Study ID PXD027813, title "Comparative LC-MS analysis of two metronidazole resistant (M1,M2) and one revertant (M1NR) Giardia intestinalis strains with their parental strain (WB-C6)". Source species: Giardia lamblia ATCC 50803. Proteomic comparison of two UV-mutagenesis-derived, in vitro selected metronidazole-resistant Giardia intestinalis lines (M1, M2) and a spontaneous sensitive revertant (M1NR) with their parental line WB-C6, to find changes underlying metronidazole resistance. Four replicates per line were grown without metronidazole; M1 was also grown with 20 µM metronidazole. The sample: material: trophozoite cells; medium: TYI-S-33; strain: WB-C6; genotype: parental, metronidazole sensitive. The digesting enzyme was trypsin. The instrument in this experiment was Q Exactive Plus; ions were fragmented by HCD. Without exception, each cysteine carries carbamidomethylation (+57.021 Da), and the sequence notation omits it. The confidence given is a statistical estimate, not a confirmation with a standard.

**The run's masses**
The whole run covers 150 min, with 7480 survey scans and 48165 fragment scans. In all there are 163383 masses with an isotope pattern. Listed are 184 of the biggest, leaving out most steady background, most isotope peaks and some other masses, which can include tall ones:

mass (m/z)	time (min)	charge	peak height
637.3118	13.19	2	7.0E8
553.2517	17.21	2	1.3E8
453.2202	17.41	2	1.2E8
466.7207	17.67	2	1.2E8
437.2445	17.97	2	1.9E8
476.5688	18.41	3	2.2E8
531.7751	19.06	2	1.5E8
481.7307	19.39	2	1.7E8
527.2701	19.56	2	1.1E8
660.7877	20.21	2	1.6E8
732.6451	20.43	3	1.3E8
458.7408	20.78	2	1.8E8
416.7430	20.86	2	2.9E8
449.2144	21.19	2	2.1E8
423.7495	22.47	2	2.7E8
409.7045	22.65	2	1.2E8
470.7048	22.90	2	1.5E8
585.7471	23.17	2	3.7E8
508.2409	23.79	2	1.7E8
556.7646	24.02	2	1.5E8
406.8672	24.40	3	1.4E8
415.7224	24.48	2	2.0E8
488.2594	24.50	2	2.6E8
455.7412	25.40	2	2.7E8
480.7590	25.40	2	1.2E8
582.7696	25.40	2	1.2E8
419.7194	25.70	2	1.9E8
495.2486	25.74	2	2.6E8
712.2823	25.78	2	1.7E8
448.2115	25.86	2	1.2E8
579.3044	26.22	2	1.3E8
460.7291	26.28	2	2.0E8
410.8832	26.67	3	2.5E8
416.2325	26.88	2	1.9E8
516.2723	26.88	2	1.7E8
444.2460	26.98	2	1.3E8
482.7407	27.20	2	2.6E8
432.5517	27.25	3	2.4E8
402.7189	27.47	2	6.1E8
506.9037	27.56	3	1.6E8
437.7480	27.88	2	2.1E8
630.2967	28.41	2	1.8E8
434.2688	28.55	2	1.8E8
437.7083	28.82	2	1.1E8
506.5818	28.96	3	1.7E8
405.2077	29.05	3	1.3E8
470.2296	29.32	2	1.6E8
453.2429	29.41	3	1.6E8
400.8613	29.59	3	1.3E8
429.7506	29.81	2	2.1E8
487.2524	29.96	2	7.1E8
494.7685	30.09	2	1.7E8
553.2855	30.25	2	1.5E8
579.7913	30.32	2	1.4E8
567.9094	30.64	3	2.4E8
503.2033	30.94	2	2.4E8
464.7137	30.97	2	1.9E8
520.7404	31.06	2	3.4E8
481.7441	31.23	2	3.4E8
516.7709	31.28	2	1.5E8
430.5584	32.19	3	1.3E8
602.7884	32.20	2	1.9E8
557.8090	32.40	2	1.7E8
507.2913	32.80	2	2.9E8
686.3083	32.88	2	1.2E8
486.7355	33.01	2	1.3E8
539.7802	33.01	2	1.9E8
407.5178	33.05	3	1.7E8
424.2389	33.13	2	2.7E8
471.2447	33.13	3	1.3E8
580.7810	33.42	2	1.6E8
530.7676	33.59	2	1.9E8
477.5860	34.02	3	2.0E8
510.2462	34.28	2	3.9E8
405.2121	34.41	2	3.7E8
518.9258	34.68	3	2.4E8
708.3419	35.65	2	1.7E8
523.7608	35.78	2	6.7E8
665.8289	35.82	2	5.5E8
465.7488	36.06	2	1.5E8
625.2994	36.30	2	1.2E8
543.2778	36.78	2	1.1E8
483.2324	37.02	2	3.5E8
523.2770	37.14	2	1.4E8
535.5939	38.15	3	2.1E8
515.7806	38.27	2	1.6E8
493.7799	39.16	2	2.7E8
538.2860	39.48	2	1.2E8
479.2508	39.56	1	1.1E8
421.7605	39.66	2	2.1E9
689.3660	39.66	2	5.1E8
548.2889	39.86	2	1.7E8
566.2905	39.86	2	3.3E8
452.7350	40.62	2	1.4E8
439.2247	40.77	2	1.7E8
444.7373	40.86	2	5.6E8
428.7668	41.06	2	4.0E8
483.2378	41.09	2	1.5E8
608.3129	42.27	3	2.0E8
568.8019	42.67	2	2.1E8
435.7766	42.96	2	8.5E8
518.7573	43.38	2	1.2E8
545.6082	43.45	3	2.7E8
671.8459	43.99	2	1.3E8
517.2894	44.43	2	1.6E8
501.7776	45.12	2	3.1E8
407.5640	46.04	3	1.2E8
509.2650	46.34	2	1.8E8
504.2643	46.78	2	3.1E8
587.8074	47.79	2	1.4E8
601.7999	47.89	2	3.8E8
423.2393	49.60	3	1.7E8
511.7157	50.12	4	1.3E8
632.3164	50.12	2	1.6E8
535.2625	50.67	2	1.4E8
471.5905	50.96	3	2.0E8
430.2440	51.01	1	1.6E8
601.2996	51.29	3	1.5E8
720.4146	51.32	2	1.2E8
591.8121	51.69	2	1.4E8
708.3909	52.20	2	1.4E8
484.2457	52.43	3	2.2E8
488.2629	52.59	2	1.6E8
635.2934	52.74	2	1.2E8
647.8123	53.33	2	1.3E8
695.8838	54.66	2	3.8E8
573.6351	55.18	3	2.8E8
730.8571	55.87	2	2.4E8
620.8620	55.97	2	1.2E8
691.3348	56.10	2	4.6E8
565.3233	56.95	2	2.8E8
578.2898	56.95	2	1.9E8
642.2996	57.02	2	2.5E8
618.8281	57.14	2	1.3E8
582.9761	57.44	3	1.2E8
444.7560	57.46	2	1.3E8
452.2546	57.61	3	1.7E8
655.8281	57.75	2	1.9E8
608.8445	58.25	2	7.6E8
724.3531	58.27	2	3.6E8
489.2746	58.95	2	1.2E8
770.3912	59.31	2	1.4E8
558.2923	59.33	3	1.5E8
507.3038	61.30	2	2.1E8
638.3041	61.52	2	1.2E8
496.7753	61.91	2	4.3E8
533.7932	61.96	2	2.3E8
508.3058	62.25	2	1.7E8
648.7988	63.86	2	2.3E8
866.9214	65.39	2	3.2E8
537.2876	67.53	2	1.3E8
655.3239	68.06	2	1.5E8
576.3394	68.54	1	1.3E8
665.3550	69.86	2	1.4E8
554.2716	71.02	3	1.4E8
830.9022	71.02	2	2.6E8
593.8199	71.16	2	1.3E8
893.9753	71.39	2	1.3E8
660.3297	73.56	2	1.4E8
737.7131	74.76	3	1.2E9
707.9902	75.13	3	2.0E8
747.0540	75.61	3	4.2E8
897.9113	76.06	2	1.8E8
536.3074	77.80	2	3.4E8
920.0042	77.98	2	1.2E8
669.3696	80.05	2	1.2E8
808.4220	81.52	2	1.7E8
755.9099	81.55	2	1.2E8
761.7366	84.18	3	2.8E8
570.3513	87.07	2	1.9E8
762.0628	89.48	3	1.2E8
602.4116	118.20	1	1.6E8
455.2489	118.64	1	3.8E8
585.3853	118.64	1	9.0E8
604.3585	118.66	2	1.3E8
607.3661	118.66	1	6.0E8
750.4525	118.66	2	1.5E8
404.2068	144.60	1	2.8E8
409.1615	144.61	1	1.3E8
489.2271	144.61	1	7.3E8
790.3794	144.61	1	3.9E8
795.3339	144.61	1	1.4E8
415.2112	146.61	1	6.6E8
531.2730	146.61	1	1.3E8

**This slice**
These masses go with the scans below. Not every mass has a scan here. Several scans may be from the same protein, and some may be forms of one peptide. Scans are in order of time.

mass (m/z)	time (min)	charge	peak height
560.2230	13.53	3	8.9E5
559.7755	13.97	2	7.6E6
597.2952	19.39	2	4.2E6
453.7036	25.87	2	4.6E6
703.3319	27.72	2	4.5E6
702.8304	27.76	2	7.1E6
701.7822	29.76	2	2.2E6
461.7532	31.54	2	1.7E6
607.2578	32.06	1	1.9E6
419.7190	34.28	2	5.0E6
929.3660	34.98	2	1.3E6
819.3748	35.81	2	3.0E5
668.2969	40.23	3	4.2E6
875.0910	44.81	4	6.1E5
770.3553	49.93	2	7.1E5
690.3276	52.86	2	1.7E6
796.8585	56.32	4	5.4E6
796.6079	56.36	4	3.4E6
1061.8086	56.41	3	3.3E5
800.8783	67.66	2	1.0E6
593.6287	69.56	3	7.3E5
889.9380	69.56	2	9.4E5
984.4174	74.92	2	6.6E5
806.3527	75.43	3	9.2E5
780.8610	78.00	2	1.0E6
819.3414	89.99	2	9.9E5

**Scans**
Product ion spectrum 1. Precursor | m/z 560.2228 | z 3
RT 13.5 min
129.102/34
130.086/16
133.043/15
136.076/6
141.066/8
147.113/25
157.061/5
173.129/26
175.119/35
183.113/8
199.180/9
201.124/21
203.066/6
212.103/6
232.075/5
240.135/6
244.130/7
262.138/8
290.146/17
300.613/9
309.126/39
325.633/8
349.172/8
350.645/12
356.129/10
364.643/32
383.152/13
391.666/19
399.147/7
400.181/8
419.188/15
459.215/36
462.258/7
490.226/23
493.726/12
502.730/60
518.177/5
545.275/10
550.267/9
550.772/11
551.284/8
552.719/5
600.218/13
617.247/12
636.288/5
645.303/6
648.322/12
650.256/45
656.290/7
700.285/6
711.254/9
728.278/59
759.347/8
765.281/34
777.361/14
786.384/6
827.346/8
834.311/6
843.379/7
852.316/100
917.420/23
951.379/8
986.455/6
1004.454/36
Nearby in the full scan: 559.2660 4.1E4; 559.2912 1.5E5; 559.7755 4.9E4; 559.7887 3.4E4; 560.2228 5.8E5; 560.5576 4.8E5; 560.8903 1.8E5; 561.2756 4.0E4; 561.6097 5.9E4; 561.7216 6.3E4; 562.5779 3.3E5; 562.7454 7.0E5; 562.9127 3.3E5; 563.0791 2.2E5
Peptide candidates:
- CTHSNQVSDCAEDR - 99%
Interpreted peaks: 175.12: y1; 290.15: y2; 419.19: y3; 490.23: y4; 650.26: y5; 325.63: y5^2+; 765.28: y6; 852.32: y7; 951.38: y8; 399.15: b3; 600.22: b5; 300.61: b5^2+; 728.28: b6; 364.64: b6^2+; 827.35: b7; 834.31: y7-H2O; 700.29: y12-H2O^2+; 711.25: b6-NH3; 356.13: b6-NH3^2+; 133.04: a1; 203.07: int. SD; 232.08: int. CA

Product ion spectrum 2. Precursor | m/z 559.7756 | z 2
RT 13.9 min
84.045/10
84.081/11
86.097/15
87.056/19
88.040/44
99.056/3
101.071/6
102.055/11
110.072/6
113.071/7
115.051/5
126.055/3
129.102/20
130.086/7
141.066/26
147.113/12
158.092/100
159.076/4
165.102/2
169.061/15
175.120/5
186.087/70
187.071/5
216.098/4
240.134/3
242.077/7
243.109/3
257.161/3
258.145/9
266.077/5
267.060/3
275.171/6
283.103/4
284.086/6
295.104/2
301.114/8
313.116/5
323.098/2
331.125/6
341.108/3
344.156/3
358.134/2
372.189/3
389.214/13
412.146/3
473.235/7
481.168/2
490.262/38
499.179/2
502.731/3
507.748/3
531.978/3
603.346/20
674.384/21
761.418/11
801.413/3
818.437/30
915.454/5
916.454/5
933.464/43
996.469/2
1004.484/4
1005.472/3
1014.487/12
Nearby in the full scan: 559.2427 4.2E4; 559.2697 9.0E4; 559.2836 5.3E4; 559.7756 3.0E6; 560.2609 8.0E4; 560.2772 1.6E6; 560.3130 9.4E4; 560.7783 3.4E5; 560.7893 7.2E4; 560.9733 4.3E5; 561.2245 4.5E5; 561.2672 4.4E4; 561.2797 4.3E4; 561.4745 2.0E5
Peptide candidates:
- NADGSAITNQK - 99%
Interpreted peaks: 147.11: y1; 275.17: y2; 389.21: y3; 490.26: y4; 603.35: y5; 674.38: y6; 761.42: y7; 818.44: y8; 933.46: y9; 186.09: b2; 301.11: b3; 358.13: b4; 129.10: y1-H2O; 130.09: y1-NH3; 257.16: y2-H2O; 258.15: y2-NH3; 372.19: y3-NH3; 473.24: y4-NH3; 801.41: y8-NH3; 915.45: y9-H2O; 169.06: b2-NH3; 283.10: b3-H2O; 284.09: b3-NH3; 341.11: b4-NH3; 499.18: b6-NH3; 87.06: a1; 158.09: a2; 141.07: int. SA-H2O; 159.08: int. SA; 187.07: int. AD; 216.10: int. TN; 243.11: int. NQ; 331.13: int. ADGS; 344.16: int. TNQ; 84.05: imm Q-NH3; 84.08: imm K-NH3; 86.10: imm L/I; 88.04: imm D; 101.07: imm Q; 916.45: y9-H2O M+1

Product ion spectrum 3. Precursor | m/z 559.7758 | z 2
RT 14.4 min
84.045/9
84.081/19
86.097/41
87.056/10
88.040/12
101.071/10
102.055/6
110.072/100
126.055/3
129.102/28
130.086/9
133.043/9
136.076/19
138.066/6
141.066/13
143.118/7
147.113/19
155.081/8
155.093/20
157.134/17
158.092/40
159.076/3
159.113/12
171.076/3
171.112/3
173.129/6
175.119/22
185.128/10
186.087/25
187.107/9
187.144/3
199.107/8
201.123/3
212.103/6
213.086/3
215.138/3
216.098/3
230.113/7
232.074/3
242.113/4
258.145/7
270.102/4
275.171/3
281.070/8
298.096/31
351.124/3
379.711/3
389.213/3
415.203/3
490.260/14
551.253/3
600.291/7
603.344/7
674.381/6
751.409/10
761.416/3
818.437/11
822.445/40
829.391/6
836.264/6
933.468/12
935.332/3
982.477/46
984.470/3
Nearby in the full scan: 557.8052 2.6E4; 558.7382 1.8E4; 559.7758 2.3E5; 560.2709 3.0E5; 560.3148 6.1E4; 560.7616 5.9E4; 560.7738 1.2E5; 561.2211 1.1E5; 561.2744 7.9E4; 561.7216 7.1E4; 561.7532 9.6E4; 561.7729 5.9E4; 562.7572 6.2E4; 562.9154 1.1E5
The same precursor as scan 2. Recurring here: that scan's y2, y3, y4, y5, y6, y7, y8 and y9.
Peptide candidates:
- NADGSAITNQK - 99%
Interpreted peaks: 147.11: y1; 275.17: y2; 389.21: y3; 490.26: y4; 603.34: y5; 674.38: y6; 761.42: y7; 818.44: y8; 933.47: y9; 186.09: b2; 129.10: y1-H2O; 130.09: y1-NH3; 258.15: y2-NH3; 87.06: a1; 158.09: a2; 216.10: int. GSA; 84.05: imm Q-NH3; 84.08: imm K-NH3; 86.10: imm L/I; 88.04: imm D; 101.07: imm Q

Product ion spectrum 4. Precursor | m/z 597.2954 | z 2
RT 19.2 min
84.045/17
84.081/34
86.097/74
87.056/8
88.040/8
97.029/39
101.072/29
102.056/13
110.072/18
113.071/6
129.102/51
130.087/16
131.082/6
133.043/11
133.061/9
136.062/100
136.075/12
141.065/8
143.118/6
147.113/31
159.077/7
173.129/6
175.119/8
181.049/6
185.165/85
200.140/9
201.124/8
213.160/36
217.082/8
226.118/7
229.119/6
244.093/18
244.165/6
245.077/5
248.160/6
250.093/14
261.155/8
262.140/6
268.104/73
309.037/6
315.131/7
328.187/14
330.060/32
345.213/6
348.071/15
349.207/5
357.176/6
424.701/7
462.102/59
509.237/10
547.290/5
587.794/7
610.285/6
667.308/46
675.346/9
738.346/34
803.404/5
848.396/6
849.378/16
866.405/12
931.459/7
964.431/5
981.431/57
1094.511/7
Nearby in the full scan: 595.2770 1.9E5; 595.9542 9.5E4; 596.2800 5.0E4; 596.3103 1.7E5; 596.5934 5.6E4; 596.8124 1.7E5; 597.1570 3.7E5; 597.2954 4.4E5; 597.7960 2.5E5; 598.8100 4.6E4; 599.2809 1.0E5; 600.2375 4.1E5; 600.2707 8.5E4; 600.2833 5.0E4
Peptide candidates:
- VLDQAGTCTTK - 99%
Interpreted peaks: 147.11: y1; 248.16: y2; 349.21: y3; 509.24: y4; 610.29: y5; 667.31: y6; 738.35: y7; 866.41: y8; 981.43: y9; 1094.51: y10; 213.16: b2; 328.19: b3; 129.10: y1-H2O; 130.09: y1-NH3; 848.40: y8-H2O; 849.38: y8-NH3; 424.70: y8-H2O^2+; 185.17: a2; 315.13: int. DQA; 357.18: int. LDQ; 84.05: imm Q-NH3; 84.08: imm K-NH3; 86.10: imm L/I; 88.04: imm D; 101.07: imm Q; 133.04: imm C(cam)

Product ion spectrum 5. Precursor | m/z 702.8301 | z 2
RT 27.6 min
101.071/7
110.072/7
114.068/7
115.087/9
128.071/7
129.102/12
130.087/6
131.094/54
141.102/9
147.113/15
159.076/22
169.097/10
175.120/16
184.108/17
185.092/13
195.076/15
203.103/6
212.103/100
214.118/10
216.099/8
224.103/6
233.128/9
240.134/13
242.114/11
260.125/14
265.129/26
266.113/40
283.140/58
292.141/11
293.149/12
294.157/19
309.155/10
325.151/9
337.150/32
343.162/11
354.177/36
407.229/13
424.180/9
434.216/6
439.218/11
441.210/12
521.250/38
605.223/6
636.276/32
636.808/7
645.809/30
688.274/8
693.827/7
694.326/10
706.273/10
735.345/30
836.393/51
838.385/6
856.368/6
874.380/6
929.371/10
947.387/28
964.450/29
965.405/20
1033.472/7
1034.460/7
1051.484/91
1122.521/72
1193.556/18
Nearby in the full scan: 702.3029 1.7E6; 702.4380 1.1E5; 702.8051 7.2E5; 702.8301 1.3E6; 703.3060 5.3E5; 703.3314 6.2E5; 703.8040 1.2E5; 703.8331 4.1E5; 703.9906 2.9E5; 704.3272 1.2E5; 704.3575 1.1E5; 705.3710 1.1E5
Peptide candidates:
- NPAASQTVDSCVR - 99%
Interpreted peaks: 175.12: y1; 434.22: y3; 521.25: y4; 636.28: y5; 735.35: y6; 836.39: y7; 964.45: y8; 1051.48: y9; 1122.52: y10; 1193.56: y11; 645.81: y12^2+; 212.10: b2; 283.14: b3; 354.18: b4; 441.21: b5; 1033.47: y9-H2O; 1034.46: y9-NH3; 636.81: y12-H2O^2+; 195.08: b2-NH3; 265.13: b3-H2O; 266.11: b3-NH3; 337.15: b4-NH3; 424.18: b5-NH3; 184.11: a2; 693.83: prec-H2O^2+; 141.10: int. PA-CO; 159.08: int. AS; 169.10: int. PA; 216.10: int. SQ; 240.13: int. PAA; 101.07: imm Q; 694.33: prec-H2O^2+ M+1

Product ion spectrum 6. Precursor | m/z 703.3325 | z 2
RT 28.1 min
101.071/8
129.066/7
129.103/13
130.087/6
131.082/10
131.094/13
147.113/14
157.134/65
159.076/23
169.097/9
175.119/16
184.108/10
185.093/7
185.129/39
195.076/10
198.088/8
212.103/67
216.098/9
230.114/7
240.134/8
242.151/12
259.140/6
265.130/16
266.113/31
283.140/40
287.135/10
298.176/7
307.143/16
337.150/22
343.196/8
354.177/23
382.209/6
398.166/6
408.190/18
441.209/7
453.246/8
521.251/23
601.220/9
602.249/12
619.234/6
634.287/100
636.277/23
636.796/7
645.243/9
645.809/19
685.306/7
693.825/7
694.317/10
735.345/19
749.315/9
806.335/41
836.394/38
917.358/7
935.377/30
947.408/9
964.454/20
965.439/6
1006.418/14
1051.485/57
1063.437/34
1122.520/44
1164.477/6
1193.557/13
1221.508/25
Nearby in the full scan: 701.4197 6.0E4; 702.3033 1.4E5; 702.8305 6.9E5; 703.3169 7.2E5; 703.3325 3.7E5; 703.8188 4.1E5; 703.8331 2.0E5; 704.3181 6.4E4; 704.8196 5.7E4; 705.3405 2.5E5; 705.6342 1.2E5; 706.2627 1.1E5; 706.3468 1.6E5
Peptide candidates:
- NPAASQTVDSCVR as its M+1 isotope - 99%
Interpreted peaks: 175.12: y1; 521.25: y4; 636.28: y5; 735.35: y6; 836.39: y7; 964.45: y8; 1051.49: y9; 1122.52: y10; 1193.56: y11; 645.81: y12^2+; 212.10: b2; 283.14: b3; 354.18: b4; 441.21: b5; 195.08: b2-NH3; 265.13: b3-H2O; 266.11: b3-NH3; 337.15: b4-NH3; 184.11: a2; 693.83: prec-H2O^2+; 694.32: prec-NH3^2+; 131.08: int. AS-CO; 159.08: int. AS; 169.10: int. PA; 198.09: int. SQ-H2O; 216.10: int. SQ; 230.11: int. QT; 240.13: int. PAA; 287.14: int. ASQ; 101.07: imm Q

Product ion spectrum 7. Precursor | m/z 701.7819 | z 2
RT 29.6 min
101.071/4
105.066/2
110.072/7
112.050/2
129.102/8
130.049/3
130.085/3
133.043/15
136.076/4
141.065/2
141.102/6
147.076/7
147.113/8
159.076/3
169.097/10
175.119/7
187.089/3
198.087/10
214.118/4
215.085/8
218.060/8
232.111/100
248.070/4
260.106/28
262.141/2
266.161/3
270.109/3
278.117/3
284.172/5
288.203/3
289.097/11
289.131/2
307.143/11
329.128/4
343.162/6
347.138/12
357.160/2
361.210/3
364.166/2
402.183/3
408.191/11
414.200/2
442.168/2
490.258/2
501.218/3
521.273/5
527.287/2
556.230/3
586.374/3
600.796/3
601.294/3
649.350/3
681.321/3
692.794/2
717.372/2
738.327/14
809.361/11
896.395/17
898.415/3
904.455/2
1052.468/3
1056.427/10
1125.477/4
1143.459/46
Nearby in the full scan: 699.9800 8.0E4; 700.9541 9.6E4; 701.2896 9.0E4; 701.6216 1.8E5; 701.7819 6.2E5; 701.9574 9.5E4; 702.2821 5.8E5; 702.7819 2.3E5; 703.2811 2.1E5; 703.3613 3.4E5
Peptide candidates:
- CVSCSAGCLTCK - 99%
Interpreted peaks: 147.11: y1; 307.14: y2; 408.19: y3; 521.27: y4; 738.33: y6; 809.36: y7; 896.40: y8; 1056.43: y9; 1143.46: y10; 260.11: b2; 347.14: b3; 129.10: y1-H2O; 130.09: y1-NH3; 289.13: y2-H2O; 329.13: b3-H2O; 133.04: a1; 232.11: a2; 141.07: int. SA-H2O; 159.08: int. SA; 218.06: int. GC; 248.07: int. SC; 289.10: int. AGC; 402.18: int. AGCL

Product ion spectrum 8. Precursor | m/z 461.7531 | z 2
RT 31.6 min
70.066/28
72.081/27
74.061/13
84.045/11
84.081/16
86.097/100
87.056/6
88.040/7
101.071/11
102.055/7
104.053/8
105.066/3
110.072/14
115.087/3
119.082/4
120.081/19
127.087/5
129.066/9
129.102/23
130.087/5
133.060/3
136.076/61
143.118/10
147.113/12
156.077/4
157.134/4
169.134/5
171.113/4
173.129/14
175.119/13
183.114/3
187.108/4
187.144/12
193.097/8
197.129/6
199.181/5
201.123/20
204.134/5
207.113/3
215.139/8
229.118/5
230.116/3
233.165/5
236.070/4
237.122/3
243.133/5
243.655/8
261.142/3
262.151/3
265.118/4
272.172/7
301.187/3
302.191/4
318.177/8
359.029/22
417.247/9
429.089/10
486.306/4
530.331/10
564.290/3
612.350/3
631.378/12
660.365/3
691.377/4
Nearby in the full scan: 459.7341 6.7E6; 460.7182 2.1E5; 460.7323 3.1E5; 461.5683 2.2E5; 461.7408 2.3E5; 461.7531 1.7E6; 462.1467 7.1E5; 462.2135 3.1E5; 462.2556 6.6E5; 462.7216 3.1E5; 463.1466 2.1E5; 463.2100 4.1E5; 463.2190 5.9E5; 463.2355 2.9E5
Peptide candidates:
- AGYTLVNGK - 99%
Interpreted peaks: 147.11: y1; 204.13: y2; 318.18: y3; 417.25: y4; 530.33: y5; 631.38: y6; 129.07: b2; 129.10: y1-H2O; 130.09: y1-NH3; 187.11: y2-NH3; 101.07: a2; 187.14: int. TL-CO; 197.13: int. TL-H2O; 215.14: int. TL; 237.12: int. YT-CO; 265.12: int. YT; 72.08: imm V; 74.06: imm T; 84.08: imm K-NH3; 86.10: imm L/I; 87.06: imm N; 136.08: imm Y

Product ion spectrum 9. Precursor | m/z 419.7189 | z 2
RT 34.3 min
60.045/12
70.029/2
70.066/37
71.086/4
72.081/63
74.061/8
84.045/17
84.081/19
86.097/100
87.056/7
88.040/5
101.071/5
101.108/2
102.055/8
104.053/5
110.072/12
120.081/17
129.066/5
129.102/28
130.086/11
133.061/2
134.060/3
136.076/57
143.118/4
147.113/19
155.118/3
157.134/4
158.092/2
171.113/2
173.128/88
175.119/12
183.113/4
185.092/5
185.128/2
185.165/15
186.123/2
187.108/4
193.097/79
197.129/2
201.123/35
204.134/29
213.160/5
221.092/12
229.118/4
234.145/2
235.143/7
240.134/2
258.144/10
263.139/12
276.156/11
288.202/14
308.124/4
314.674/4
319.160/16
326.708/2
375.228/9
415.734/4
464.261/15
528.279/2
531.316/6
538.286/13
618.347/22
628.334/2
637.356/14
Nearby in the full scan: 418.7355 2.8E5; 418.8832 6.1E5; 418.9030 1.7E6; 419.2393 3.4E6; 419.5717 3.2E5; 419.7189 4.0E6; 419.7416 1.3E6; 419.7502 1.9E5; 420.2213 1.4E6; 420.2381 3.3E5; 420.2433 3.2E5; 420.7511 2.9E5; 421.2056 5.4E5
Peptide candidates:
- GYSLVDGK - 95%
Interpreted peaks: 147.11: y1; 204.13: y2; 319.16: y3; 531.32: y5; 618.35: y6; 221.09: b2; 308.12: b3; 129.10: y1-H2O; 130.09: y1-NH3; 186.12: y2-H2O; 187.11: y2-NH3; 193.10: a2; 173.13: int. SL-CO; 183.11: int. SL-H2O; 185.17: int. LV-CO; 201.12: int. SL; 213.16: int. LV; 60.05: imm S; 72.08: imm V; 84.08: imm K-NH3; 86.10: imm L/I; 88.04: imm D; 101.11: imm K; 136.08: imm Y

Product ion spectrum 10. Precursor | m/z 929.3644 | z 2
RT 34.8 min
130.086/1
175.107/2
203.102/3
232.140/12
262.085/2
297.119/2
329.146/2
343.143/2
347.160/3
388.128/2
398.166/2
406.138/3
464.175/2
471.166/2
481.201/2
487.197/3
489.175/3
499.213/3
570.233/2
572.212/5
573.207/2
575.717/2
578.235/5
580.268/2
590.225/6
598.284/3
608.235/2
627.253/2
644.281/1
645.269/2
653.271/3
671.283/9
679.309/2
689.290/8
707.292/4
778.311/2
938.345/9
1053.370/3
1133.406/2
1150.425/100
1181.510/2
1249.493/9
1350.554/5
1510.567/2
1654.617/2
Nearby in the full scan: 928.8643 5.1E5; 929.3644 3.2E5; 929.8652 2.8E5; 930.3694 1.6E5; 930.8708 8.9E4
Peptide candidates:
- TTGSCTVPDCAECADGR as its M+1 isotope - 99%
Interpreted peaks: 232.14: y2; 578.24: y5; 778.31: y7; 938.35: y8; 1053.37: y9; 1150.43: y10; 575.72: y10^2+; 1249.49: y11; 1350.55: y12; 1654.62: y15; 203.10: b2; 347.16: b4; 608.24: b6; 707.29: b7; 1510.57: b14; 1133.41: y10-NH3; 329.15: b4-H2O; 489.18: b5-H2O; 590.23: b6-H2O; 689.29: b7-H2O; 175.11: a2; 679.31: a7; 262.09: int. CT; 406.14: int. TGSC

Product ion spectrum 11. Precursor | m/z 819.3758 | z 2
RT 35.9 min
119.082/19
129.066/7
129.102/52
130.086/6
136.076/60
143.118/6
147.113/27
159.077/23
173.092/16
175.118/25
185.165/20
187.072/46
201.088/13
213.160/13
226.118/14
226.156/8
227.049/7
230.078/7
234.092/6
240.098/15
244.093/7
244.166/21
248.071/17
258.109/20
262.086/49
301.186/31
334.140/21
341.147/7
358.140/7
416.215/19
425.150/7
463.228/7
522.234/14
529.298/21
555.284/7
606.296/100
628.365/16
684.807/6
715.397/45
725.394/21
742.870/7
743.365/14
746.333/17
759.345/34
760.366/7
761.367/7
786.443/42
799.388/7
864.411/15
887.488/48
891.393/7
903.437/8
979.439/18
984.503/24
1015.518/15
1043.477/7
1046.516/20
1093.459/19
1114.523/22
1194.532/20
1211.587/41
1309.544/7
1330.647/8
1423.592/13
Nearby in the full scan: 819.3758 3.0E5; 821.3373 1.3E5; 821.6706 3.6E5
Peptide candidates:
- TCYPPNGPGVATCNK as its M+2 isotope - 90%
Interpreted peaks: 147.11: y1; 522.23: y4; 903.44: y9; 1114.52: y11; 1211.59: y12; 606.30: y12^2+; 262.09: b2; 425.15: b3; 129.10: y1-H2O; 130.09: y1-NH3; 234.09: a2; 463.23: int. PPNGP; 136.08: imm Y

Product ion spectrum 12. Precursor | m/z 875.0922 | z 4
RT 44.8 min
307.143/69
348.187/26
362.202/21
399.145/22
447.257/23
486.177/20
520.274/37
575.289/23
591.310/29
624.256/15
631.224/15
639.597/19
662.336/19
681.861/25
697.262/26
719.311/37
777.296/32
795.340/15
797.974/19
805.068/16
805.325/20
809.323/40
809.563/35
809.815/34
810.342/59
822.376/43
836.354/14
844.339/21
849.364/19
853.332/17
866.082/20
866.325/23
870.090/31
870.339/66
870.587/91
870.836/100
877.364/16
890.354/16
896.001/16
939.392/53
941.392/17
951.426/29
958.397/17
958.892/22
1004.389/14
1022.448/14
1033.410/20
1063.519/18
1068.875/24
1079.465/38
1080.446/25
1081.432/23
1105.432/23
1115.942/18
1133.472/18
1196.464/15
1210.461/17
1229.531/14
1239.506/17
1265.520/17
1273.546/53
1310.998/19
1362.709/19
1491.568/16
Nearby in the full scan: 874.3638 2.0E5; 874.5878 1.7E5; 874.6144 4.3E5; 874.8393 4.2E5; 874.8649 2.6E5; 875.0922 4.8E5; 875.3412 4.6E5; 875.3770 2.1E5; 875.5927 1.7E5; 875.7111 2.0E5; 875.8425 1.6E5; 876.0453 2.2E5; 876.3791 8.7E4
Peptide candidates:
- CTHSYQVNDCAEDHCEEINGHELCTECK as its M+2 isotope - 98%
Interpreted peaks: 307.14: y2; 697.26: y5; 810.34: y6; 939.39: y7; 1133.47: y9; 624.26: y10^2+; 958.40: y15^2+; 1115.94: y18^2+; 809.32: y26^4+; 399.15: b3; 486.18: b4; 777.30: b6; 1105.43: b9; 1210.46: b20^2+; 896.00: b22^3+; 631.22: b5-H2O; 870.09: prec-H2O^4+; 870.34: prec-NH3^4+; 870.59: prec-NH3^4+ M+1; 870.84: prec-NH3^4+ M+2; 958.89: y15^2+ M+1

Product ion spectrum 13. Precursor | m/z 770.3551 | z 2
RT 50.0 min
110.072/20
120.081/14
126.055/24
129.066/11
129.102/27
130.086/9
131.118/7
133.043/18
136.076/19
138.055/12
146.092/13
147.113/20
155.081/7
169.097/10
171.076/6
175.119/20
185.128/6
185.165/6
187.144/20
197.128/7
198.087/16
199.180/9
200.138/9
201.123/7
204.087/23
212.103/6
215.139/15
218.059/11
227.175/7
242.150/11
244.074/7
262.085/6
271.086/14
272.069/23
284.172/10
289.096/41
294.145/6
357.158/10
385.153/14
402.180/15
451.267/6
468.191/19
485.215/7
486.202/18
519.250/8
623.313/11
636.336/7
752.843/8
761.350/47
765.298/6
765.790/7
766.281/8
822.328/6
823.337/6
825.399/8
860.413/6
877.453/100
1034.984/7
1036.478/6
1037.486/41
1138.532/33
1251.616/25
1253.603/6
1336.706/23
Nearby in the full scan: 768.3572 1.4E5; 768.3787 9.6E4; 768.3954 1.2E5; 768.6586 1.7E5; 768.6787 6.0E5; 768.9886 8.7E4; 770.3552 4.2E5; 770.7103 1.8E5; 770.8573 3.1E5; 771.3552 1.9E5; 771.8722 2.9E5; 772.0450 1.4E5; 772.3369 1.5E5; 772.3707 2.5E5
Peptide candidates:
- QCLTCPSNQYLR - 99%
Interpreted peaks: 175.12: y1; 451.27: y3; 877.45: y7; 1037.49: y8; 519.25: y8^2+; 1138.53: y9; 1251.62: y10; 289.10: b2; 402.18: b3; 271.09: b2-H2O; 272.07: b2-NH3; 385.15: b3-NH3; 485.22: b4-H2O; 486.20: b4-NH3; 761.35: prec-H2O^2+; 187.14: int. LT-CO; 197.13: int. LT-H2O; 215.14: int. LT; 244.07: int. TC-H2O; 262.09: int. TC; 133.04: imm C(cam); 136.08: imm Y

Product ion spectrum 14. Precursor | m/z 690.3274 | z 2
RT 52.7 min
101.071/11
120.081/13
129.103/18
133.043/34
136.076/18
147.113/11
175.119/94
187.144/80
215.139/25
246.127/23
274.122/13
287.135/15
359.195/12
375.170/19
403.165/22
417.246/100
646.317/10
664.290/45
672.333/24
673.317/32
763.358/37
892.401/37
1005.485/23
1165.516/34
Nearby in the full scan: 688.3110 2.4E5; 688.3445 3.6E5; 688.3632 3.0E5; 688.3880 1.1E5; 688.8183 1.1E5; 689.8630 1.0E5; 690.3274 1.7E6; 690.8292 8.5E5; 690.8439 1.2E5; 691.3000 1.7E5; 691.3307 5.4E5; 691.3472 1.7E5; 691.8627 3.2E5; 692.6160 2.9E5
Peptide candidates:
- TICLEVGTESDR - 99%
Interpreted peaks: 175.12: y1; 664.29: y6; 763.36: y7; 892.40: y8; 1005.49: y9; 1165.52: y10; 215.14: b2; 375.17: b3; 187.14: a2; 246.13: int. IC-CO; 274.12: int. IC; 403.17: int. CLE; 133.04: imm C(cam)

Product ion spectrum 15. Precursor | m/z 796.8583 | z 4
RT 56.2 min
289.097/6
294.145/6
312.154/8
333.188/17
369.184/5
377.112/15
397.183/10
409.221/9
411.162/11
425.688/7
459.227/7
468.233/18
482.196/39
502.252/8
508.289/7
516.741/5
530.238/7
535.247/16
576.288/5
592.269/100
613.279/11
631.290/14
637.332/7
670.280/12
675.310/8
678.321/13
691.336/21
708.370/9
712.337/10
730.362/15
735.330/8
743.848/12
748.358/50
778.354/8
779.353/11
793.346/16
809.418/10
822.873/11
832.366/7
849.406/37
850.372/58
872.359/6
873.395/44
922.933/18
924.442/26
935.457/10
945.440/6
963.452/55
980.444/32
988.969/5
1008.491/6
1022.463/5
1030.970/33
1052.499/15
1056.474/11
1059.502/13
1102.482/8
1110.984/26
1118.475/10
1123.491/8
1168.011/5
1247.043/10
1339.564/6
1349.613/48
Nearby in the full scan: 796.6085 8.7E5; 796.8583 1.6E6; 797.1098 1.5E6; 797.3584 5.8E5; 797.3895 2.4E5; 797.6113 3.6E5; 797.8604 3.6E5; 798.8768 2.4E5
Peptide candidates:
- TDGHAPVDGICTDVTSAHPSGCVTGVGSDSAR as its M+1 isotope - 99%
Interpreted peaks: 333.19: y3; 535.25: y5; 592.27: y6; 691.34: y7; 748.36: y8; 849.41: y9; 1349.61: y14; 675.31: y14^2+; 779.35: y16^2+; 822.87: y17^2+; 873.40: y18^2+; 922.93: y19^2+; 980.44: y20^2+; 1030.97: y21^2+; 1110.98: y22^2+; 411.16: b4; 482.20: b5; 678.32: b7; 793.35: b8; 850.37: b9; 425.69: b9^2+; 963.45: b10; 1123.49: b11; 1339.56: b13; 670.28: b13^2+; 1118.48: b22^2+; 1168.01: b23^2+; 1247.04: b25^2+; 735.33: y15-NH3^2+; 1022.46: y21-NH3^2+; 832.37: b9-H2O; 945.44: b10-H2O; 935.46: a10; 312.15: int. PVD; 377.11: int. CTD; 397.18: int. TSAH

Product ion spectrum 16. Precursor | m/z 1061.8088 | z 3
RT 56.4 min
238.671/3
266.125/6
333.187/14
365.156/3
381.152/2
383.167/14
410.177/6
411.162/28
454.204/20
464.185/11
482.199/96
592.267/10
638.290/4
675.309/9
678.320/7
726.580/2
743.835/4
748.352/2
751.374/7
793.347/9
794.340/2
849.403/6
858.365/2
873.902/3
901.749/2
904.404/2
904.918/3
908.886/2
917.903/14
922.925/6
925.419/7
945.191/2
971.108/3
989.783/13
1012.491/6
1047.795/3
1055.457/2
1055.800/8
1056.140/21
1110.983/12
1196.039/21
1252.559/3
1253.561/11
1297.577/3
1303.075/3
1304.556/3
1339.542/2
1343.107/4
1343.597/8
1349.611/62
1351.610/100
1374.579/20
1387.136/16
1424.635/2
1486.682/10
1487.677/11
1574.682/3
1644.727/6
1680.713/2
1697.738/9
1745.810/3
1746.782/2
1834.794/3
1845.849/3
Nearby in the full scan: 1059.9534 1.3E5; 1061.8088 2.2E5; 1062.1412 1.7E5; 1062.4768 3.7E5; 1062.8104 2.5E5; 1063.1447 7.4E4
Peptide candidates:
- TDGHAPVDGICTDVTSAHPSGCVTGVGSDSAR - 99%
Interpreted peaks: 333.19: y3; 592.27: y6; 748.35: y8; 849.40: y9; 1252.56: y13; 1349.61: y14; 675.31: y14^2+; 1486.68: y15; 743.84: y15^2+; 1644.73: y17; 922.93: y19^2+; 1110.98: y22^2+; 1196.04: y24^2+; 1253.56: y25^2+; 1303.08: y26^2+; 1351.61: y27^2+; 1387.14: y28^2+; 989.78: y30^3+; 411.16: b4; 482.20: b5; 678.32: b7; 793.35: b8; 1339.54: b13; 1697.74: b17; 1834.79: b18; 917.90: b18^2+; 1343.11: y27-NH3^2+; 464.19: b5-H2O; 908.89: b18-H2O^2+; 383.17: a4; 454.20: a5; 1055.80: prec-H2O^3+; 1056.14: prec-NH3^3+; 266.13: int. GHA; 381.15: int. DGHA; 1487.68: y15 M+1

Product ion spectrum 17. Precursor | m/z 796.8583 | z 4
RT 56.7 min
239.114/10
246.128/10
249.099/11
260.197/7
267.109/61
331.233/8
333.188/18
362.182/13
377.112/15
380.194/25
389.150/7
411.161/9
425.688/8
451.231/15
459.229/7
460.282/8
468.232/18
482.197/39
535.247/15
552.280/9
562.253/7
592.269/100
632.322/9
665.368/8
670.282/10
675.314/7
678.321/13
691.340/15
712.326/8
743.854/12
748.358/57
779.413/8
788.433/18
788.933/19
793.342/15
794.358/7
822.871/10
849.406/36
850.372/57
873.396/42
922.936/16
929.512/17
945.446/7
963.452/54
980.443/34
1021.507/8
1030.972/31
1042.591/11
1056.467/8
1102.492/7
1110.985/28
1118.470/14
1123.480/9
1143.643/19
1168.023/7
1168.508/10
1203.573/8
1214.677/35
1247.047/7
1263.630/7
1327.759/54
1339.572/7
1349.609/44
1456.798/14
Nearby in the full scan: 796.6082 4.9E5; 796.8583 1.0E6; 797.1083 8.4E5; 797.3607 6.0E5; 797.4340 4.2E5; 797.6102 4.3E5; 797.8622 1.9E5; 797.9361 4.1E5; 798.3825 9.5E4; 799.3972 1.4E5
Peptide candidates:
- TDGHAPVDGICTDVTSAHPSGCVTGVGSDSAR as its M+1 isotope - 99%
Interpreted peaks: 333.19: y3; 535.25: y5; 592.27: y6; 691.34: y7; 748.36: y8; 849.41: y9; 1349.61: y14; 675.31: y14^2+; 822.87: y17^2+; 873.40: y18^2+; 922.94: y19^2+; 980.44: y20^2+; 1030.97: y21^2+; 1110.99: y22^2+; 411.16: b4; 482.20: b5; 678.32: b7; 793.34: b8; 850.37: b9; 425.69: b9^2+; 963.45: b10; 1123.48: b11; 562.25: b11^2+; 1339.57: b13; 670.28: b13^2+; 1118.47: b22^2+; 1168.02: b23^2+; 1247.05: b25^2+; 945.45: b10-H2O; 377.11: int. CTD

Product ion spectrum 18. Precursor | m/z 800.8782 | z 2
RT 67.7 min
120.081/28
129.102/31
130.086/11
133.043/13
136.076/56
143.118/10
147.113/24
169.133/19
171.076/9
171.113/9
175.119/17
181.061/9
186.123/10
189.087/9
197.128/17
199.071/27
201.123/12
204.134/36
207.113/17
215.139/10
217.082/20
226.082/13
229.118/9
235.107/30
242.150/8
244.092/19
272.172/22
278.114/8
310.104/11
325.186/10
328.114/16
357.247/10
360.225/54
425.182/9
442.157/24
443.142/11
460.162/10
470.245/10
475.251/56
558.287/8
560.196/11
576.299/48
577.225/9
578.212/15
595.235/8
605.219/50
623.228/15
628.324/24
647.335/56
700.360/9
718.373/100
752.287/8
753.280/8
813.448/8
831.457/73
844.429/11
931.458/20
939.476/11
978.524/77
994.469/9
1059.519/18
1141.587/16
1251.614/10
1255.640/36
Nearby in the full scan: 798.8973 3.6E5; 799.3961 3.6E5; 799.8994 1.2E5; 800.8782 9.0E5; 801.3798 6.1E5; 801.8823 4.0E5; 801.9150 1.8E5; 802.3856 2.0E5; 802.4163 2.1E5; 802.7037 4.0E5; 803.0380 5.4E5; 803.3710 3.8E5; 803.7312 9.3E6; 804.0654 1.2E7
Peptide candidates:
- ESENYFLAATN[Deamidated]GVGK - 99%
Interpreted peaks: 147.11: y1; 204.13: y2; 360.23: y4; 475.25: y5; 576.30: y6; 647.34: y7; 718.37: y8; 831.46: y9; 978.52: y10; 1141.59: y11; 1255.64: y12; 628.32: y12^2+; 217.08: b2; 460.16: b4; 623.23: b5; 129.10: y1-H2O; 130.09: y1-NH3; 186.12: y2-H2O; 558.29: y6-H2O; 700.36: y8-H2O; 813.45: y9-H2O; 199.07: b2-H2O; 328.11: b3-H2O; 442.16: b4-H2O; 443.14: b4-NH3; 605.22: b5-H2O; 752.29: b6-H2O; 189.09: a2; 595.24: a5; 226.08: int. EN-H2O; 244.09: int. EN; 278.11: int. NY; 425.18: int. NYF; 120.08: imm F; 136.08: imm Y

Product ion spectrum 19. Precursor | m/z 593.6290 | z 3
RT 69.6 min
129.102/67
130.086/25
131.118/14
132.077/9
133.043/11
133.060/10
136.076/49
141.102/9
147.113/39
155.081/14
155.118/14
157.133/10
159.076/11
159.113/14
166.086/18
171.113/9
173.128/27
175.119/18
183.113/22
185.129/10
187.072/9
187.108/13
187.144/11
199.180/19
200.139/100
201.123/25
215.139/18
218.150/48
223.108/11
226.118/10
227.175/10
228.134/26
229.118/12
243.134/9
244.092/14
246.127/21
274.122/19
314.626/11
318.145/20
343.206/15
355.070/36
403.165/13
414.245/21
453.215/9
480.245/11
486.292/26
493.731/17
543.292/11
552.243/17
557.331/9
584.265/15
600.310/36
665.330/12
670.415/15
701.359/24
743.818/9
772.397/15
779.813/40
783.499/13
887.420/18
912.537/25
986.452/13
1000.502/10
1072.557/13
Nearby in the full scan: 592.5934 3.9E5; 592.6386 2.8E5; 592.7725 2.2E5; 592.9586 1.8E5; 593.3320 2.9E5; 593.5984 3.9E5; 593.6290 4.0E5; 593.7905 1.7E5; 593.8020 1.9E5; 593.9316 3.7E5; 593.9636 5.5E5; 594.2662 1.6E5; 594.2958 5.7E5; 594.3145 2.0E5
Peptide candidates:
- NIPGYYALDATGEAPAR - 99%
Interpreted peaks: 175.12: y1; 343.21: y3; 414.25: y4; 543.29: y5; 600.31: y6; 701.36: y7; 772.40: y8; 887.42: y9; 1000.50: y10; 228.13: b2; 200.14: a2; 318.15: int. PGY; 552.24: int. PGYYA; 665.33: int. PGYYAL; 136.08: imm Y
Likely interfering peptide: ICEILAPLEK, 2+, precursor 593.33. Ions: 147.11: y1; 274.12: b2; 403.17: b3; 486.29: y4; 557.33: y5; 670.42: y6; 783.50: y7; 912.54: y8

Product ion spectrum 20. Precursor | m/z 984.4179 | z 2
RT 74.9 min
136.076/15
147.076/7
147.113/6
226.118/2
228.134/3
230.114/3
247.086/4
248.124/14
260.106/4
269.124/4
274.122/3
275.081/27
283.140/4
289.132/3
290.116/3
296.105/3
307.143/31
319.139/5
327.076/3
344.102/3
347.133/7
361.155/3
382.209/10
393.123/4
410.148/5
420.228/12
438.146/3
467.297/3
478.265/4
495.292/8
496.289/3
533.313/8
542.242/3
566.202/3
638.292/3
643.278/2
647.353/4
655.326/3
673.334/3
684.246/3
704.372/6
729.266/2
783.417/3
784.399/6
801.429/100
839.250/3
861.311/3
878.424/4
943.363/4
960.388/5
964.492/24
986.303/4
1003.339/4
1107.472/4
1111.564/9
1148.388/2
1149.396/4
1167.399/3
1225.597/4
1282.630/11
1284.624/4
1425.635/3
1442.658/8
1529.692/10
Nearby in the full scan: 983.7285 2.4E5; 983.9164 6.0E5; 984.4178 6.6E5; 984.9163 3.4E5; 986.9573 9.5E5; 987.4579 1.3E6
Peptide candidates:
- GGCYSCGNFYPGNLICK as its M+1 isotope - 99%
Interpreted peaks: 147.11: y1; 307.14: y2; 420.23: y3; 533.31: y4; 647.35: y5; 704.37: y6; 801.43: y7; 964.49: y8; 1111.56: y9; 1225.60: y10; 1282.63: y11; 1442.66: y12; 1529.69: y13; 275.08: b3; 438.15: b4; 1003.34: b9; 289.13: y2-H2O; 290.12: y2-NH3; 784.40: y7-NH3; 1425.64: y12-NH3; 839.25: b8-NH3; 986.30: b9-NH3; 1148.39: b10-H2O; 247.09: a3; 410.15: a4; 228.13: int. NL; 269.12: int. PGN; 274.12: int. IC; 319.14: int. GNF; 382.21: int. PGNL; 495.29: int. PGNLI; 655.33: int. PGNLIC; 136.08: imm Y; 1149.40: b10-H2O M+1

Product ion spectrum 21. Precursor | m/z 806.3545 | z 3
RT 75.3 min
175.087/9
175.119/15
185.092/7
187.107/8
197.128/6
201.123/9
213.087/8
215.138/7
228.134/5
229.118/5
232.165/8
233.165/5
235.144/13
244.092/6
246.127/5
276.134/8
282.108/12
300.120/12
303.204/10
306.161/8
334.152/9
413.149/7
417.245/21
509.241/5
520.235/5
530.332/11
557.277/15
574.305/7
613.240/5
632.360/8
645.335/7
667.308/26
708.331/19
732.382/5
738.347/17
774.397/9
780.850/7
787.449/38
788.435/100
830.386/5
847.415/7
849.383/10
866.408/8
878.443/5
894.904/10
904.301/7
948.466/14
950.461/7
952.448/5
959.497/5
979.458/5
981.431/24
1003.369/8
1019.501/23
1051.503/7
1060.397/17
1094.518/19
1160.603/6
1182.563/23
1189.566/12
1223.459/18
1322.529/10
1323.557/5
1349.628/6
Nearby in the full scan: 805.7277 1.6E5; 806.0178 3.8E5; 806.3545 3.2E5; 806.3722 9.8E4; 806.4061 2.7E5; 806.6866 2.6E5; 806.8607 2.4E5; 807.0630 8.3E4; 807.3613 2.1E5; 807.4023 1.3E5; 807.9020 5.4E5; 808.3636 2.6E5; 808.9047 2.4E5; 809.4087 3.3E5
Peptide candidates:
- DVCTHCMVGYVLDQAGTCTTK as its M+1 isotope - 99%
Interpreted peaks: 509.24: y4; 667.31: y6; 334.15: y6^2+; 738.35: y7; 866.41: y8; 981.43: y9; 1094.52: y10; 613.24: b5; 904.30: b7; 1003.37: b8; 1060.40: b9; 1223.46: b10; 1322.53: b11; 849.38: y8-NH3; 187.11: a2

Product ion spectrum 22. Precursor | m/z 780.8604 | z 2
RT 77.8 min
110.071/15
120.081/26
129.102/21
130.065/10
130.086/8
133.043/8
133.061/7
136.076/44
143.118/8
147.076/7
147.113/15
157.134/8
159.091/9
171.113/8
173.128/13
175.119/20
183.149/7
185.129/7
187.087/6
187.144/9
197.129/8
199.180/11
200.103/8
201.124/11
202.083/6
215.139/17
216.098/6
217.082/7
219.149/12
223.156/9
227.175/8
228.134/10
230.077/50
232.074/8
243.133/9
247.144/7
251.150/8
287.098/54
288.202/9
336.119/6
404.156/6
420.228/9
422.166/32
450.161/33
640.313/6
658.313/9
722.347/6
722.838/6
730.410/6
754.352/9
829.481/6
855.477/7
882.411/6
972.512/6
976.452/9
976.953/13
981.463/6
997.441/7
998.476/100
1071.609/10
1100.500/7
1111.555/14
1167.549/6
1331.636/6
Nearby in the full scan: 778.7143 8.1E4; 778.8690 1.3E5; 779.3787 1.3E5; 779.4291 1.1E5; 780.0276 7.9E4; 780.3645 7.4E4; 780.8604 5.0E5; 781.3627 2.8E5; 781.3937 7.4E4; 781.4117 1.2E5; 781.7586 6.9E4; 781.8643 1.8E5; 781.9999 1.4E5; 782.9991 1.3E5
Peptide candidates:
- NDGYIPFNGYCLK - 99%
Interpreted peaks: 147.11: y1; 420.23: y3; 640.31: y5; 754.35: y6; 998.48: y8; 1111.56: y9; 1331.64: y11; 230.08: b2; 287.10: b3; 450.16: b4; 129.10: y1-H2O; 130.09: y1-NH3; 202.08: a2; 422.17: a4; 336.12: int. DGY; 120.08: imm F; 133.04: imm C(cam); 136.08: imm Y

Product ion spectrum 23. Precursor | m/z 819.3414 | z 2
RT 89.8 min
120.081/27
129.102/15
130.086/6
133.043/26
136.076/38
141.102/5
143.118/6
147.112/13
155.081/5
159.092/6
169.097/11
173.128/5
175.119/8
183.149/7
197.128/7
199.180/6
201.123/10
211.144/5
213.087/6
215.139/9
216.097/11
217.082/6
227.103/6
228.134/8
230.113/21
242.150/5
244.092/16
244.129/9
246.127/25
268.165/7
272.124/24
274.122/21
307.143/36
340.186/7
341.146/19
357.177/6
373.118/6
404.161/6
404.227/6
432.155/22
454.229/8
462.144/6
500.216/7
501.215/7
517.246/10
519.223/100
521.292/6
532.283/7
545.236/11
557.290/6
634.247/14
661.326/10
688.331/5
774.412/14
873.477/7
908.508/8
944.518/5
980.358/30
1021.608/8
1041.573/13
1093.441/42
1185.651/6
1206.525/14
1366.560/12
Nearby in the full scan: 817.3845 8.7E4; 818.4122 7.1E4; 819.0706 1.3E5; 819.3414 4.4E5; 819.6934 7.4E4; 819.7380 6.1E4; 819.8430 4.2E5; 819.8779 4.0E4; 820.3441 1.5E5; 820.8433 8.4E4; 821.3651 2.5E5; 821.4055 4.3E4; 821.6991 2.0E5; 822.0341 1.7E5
Peptide candidates:
- DGVCILCWDPDCK - 99%
Interpreted peaks: 147.11: y1; 307.14: y2; 519.22: y4; 634.25: y5; 980.36: y7; 1093.44: y8; 1206.53: y9; 1366.56: y10; 272.12: b3; 432.16: b4; 545.24: b5; 129.10: y1-H2O; 130.09: y1-NH3; 404.16: y3-H2O; 501.22: y4-H2O; 244.13: a3; 517.25: a5; 213.09: int. DP; 246.13: int. CI-CO; 274.12: int. CI; 373.12: int. PDC; 462.14: int. CWD; 133.04: imm C(cam); 159.09: imm W

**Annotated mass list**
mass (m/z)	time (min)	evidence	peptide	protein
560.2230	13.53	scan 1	CTHSNQVSDCAEDR	a variant or close relative of High cysteine membrane protein VSP-like (A8BM49)
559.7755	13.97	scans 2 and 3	NADGSAITNQK	High cysteine membrane protein VSP-like (A8BM49)
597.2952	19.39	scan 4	VLDQAGTCTTK	High cysteine membrane protein VSP-like (A8BM49)
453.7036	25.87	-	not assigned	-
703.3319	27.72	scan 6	NPAASQTVDSCVR as its M+1 isotope	High cysteine membrane protein VSP-like (A8BM49)
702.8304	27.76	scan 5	NPAASQTVDSCVR	High cysteine membrane protein VSP-like (A8BM49)
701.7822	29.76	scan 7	CVSCSAGCLTCK	High cysteine membrane protein VSP-like (A8BM49)
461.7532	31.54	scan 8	AGYTLVNGK	High cysteine membrane protein VSP-like (A8BM49)
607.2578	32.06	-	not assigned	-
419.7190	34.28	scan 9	GYSLVDGK	High cysteine membrane protein VSP-like (A8BM49)
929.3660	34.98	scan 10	TTGSCTVPDCAECADGR as its M+1 isotope	High cysteine membrane protein VSP-like (A8BM49)
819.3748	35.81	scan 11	TCYPPNGPGVATCNK as its M+2 isotope	High cysteine membrane protein VSP-like (A8BM49)
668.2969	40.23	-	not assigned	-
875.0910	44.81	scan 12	CTHSYQVNDCAEDHCEEINGHELCTECK as its M+2 isotope	High cysteine membrane protein VSP-like (A8BM49)
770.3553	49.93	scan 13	QCLTCPSNQYLR	High cysteine membrane protein VSP-like (A8BM49)
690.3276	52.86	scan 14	TICLEVGTESDR	High cysteine membrane protein VSP-like (A8BM49)
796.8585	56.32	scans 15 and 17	TDGHAPVDGICTDVTSAHPSGCVTGVGSDSAR as its M+1 isotope	High cysteine membrane protein VSP-like (A8BM49)
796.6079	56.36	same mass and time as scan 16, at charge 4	TDGHAPVDGICTDVTSAHPSGCVTGVGSDSAR	High cysteine membrane protein VSP-like (A8BM49)
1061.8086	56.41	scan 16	TDGHAPVDGICTDVTSAHPSGCVTGVGSDSAR	High cysteine membrane protein VSP-like (A8BM49)
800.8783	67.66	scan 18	ESENYFLAATN[Deamidated]GVGK	High cysteine membrane protein VSP-like (A8BM49)
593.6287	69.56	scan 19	NIPGYYALDATGEAPAR	High cysteine membrane protein VSP-like (A8BM49)
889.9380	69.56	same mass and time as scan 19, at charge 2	NIPGYYALDATGEAPAR	High cysteine membrane protein VSP-like (A8BM49)
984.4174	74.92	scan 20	GGCYSCGNFYPGNLICK as its M+1 isotope	High cysteine membrane protein VSP-like (A8BM49)
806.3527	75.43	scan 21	DVCTHCMVGYVLDQAGTCTTK as its M+1 isotope	High cysteine membrane protein VSP-like (A8BM49)
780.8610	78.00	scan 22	NDGYIPFNGYCLK	High cysteine membrane protein VSP-like (A8BM49)
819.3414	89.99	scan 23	DGVCILCWDPDCK	High cysteine membrane protein VSP-like (A8BM49)

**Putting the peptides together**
- Scans 1, 2, 3, 4, 5, 6, 7, 8, 9, 10, 11, 12, 13, 14, 15, 16, 17, 18, 19, 20, 21, 22 and 23: 19 peptides of High cysteine membrane protein VSP-like (GL50803_00115066, A8BM49) or of its close relatives.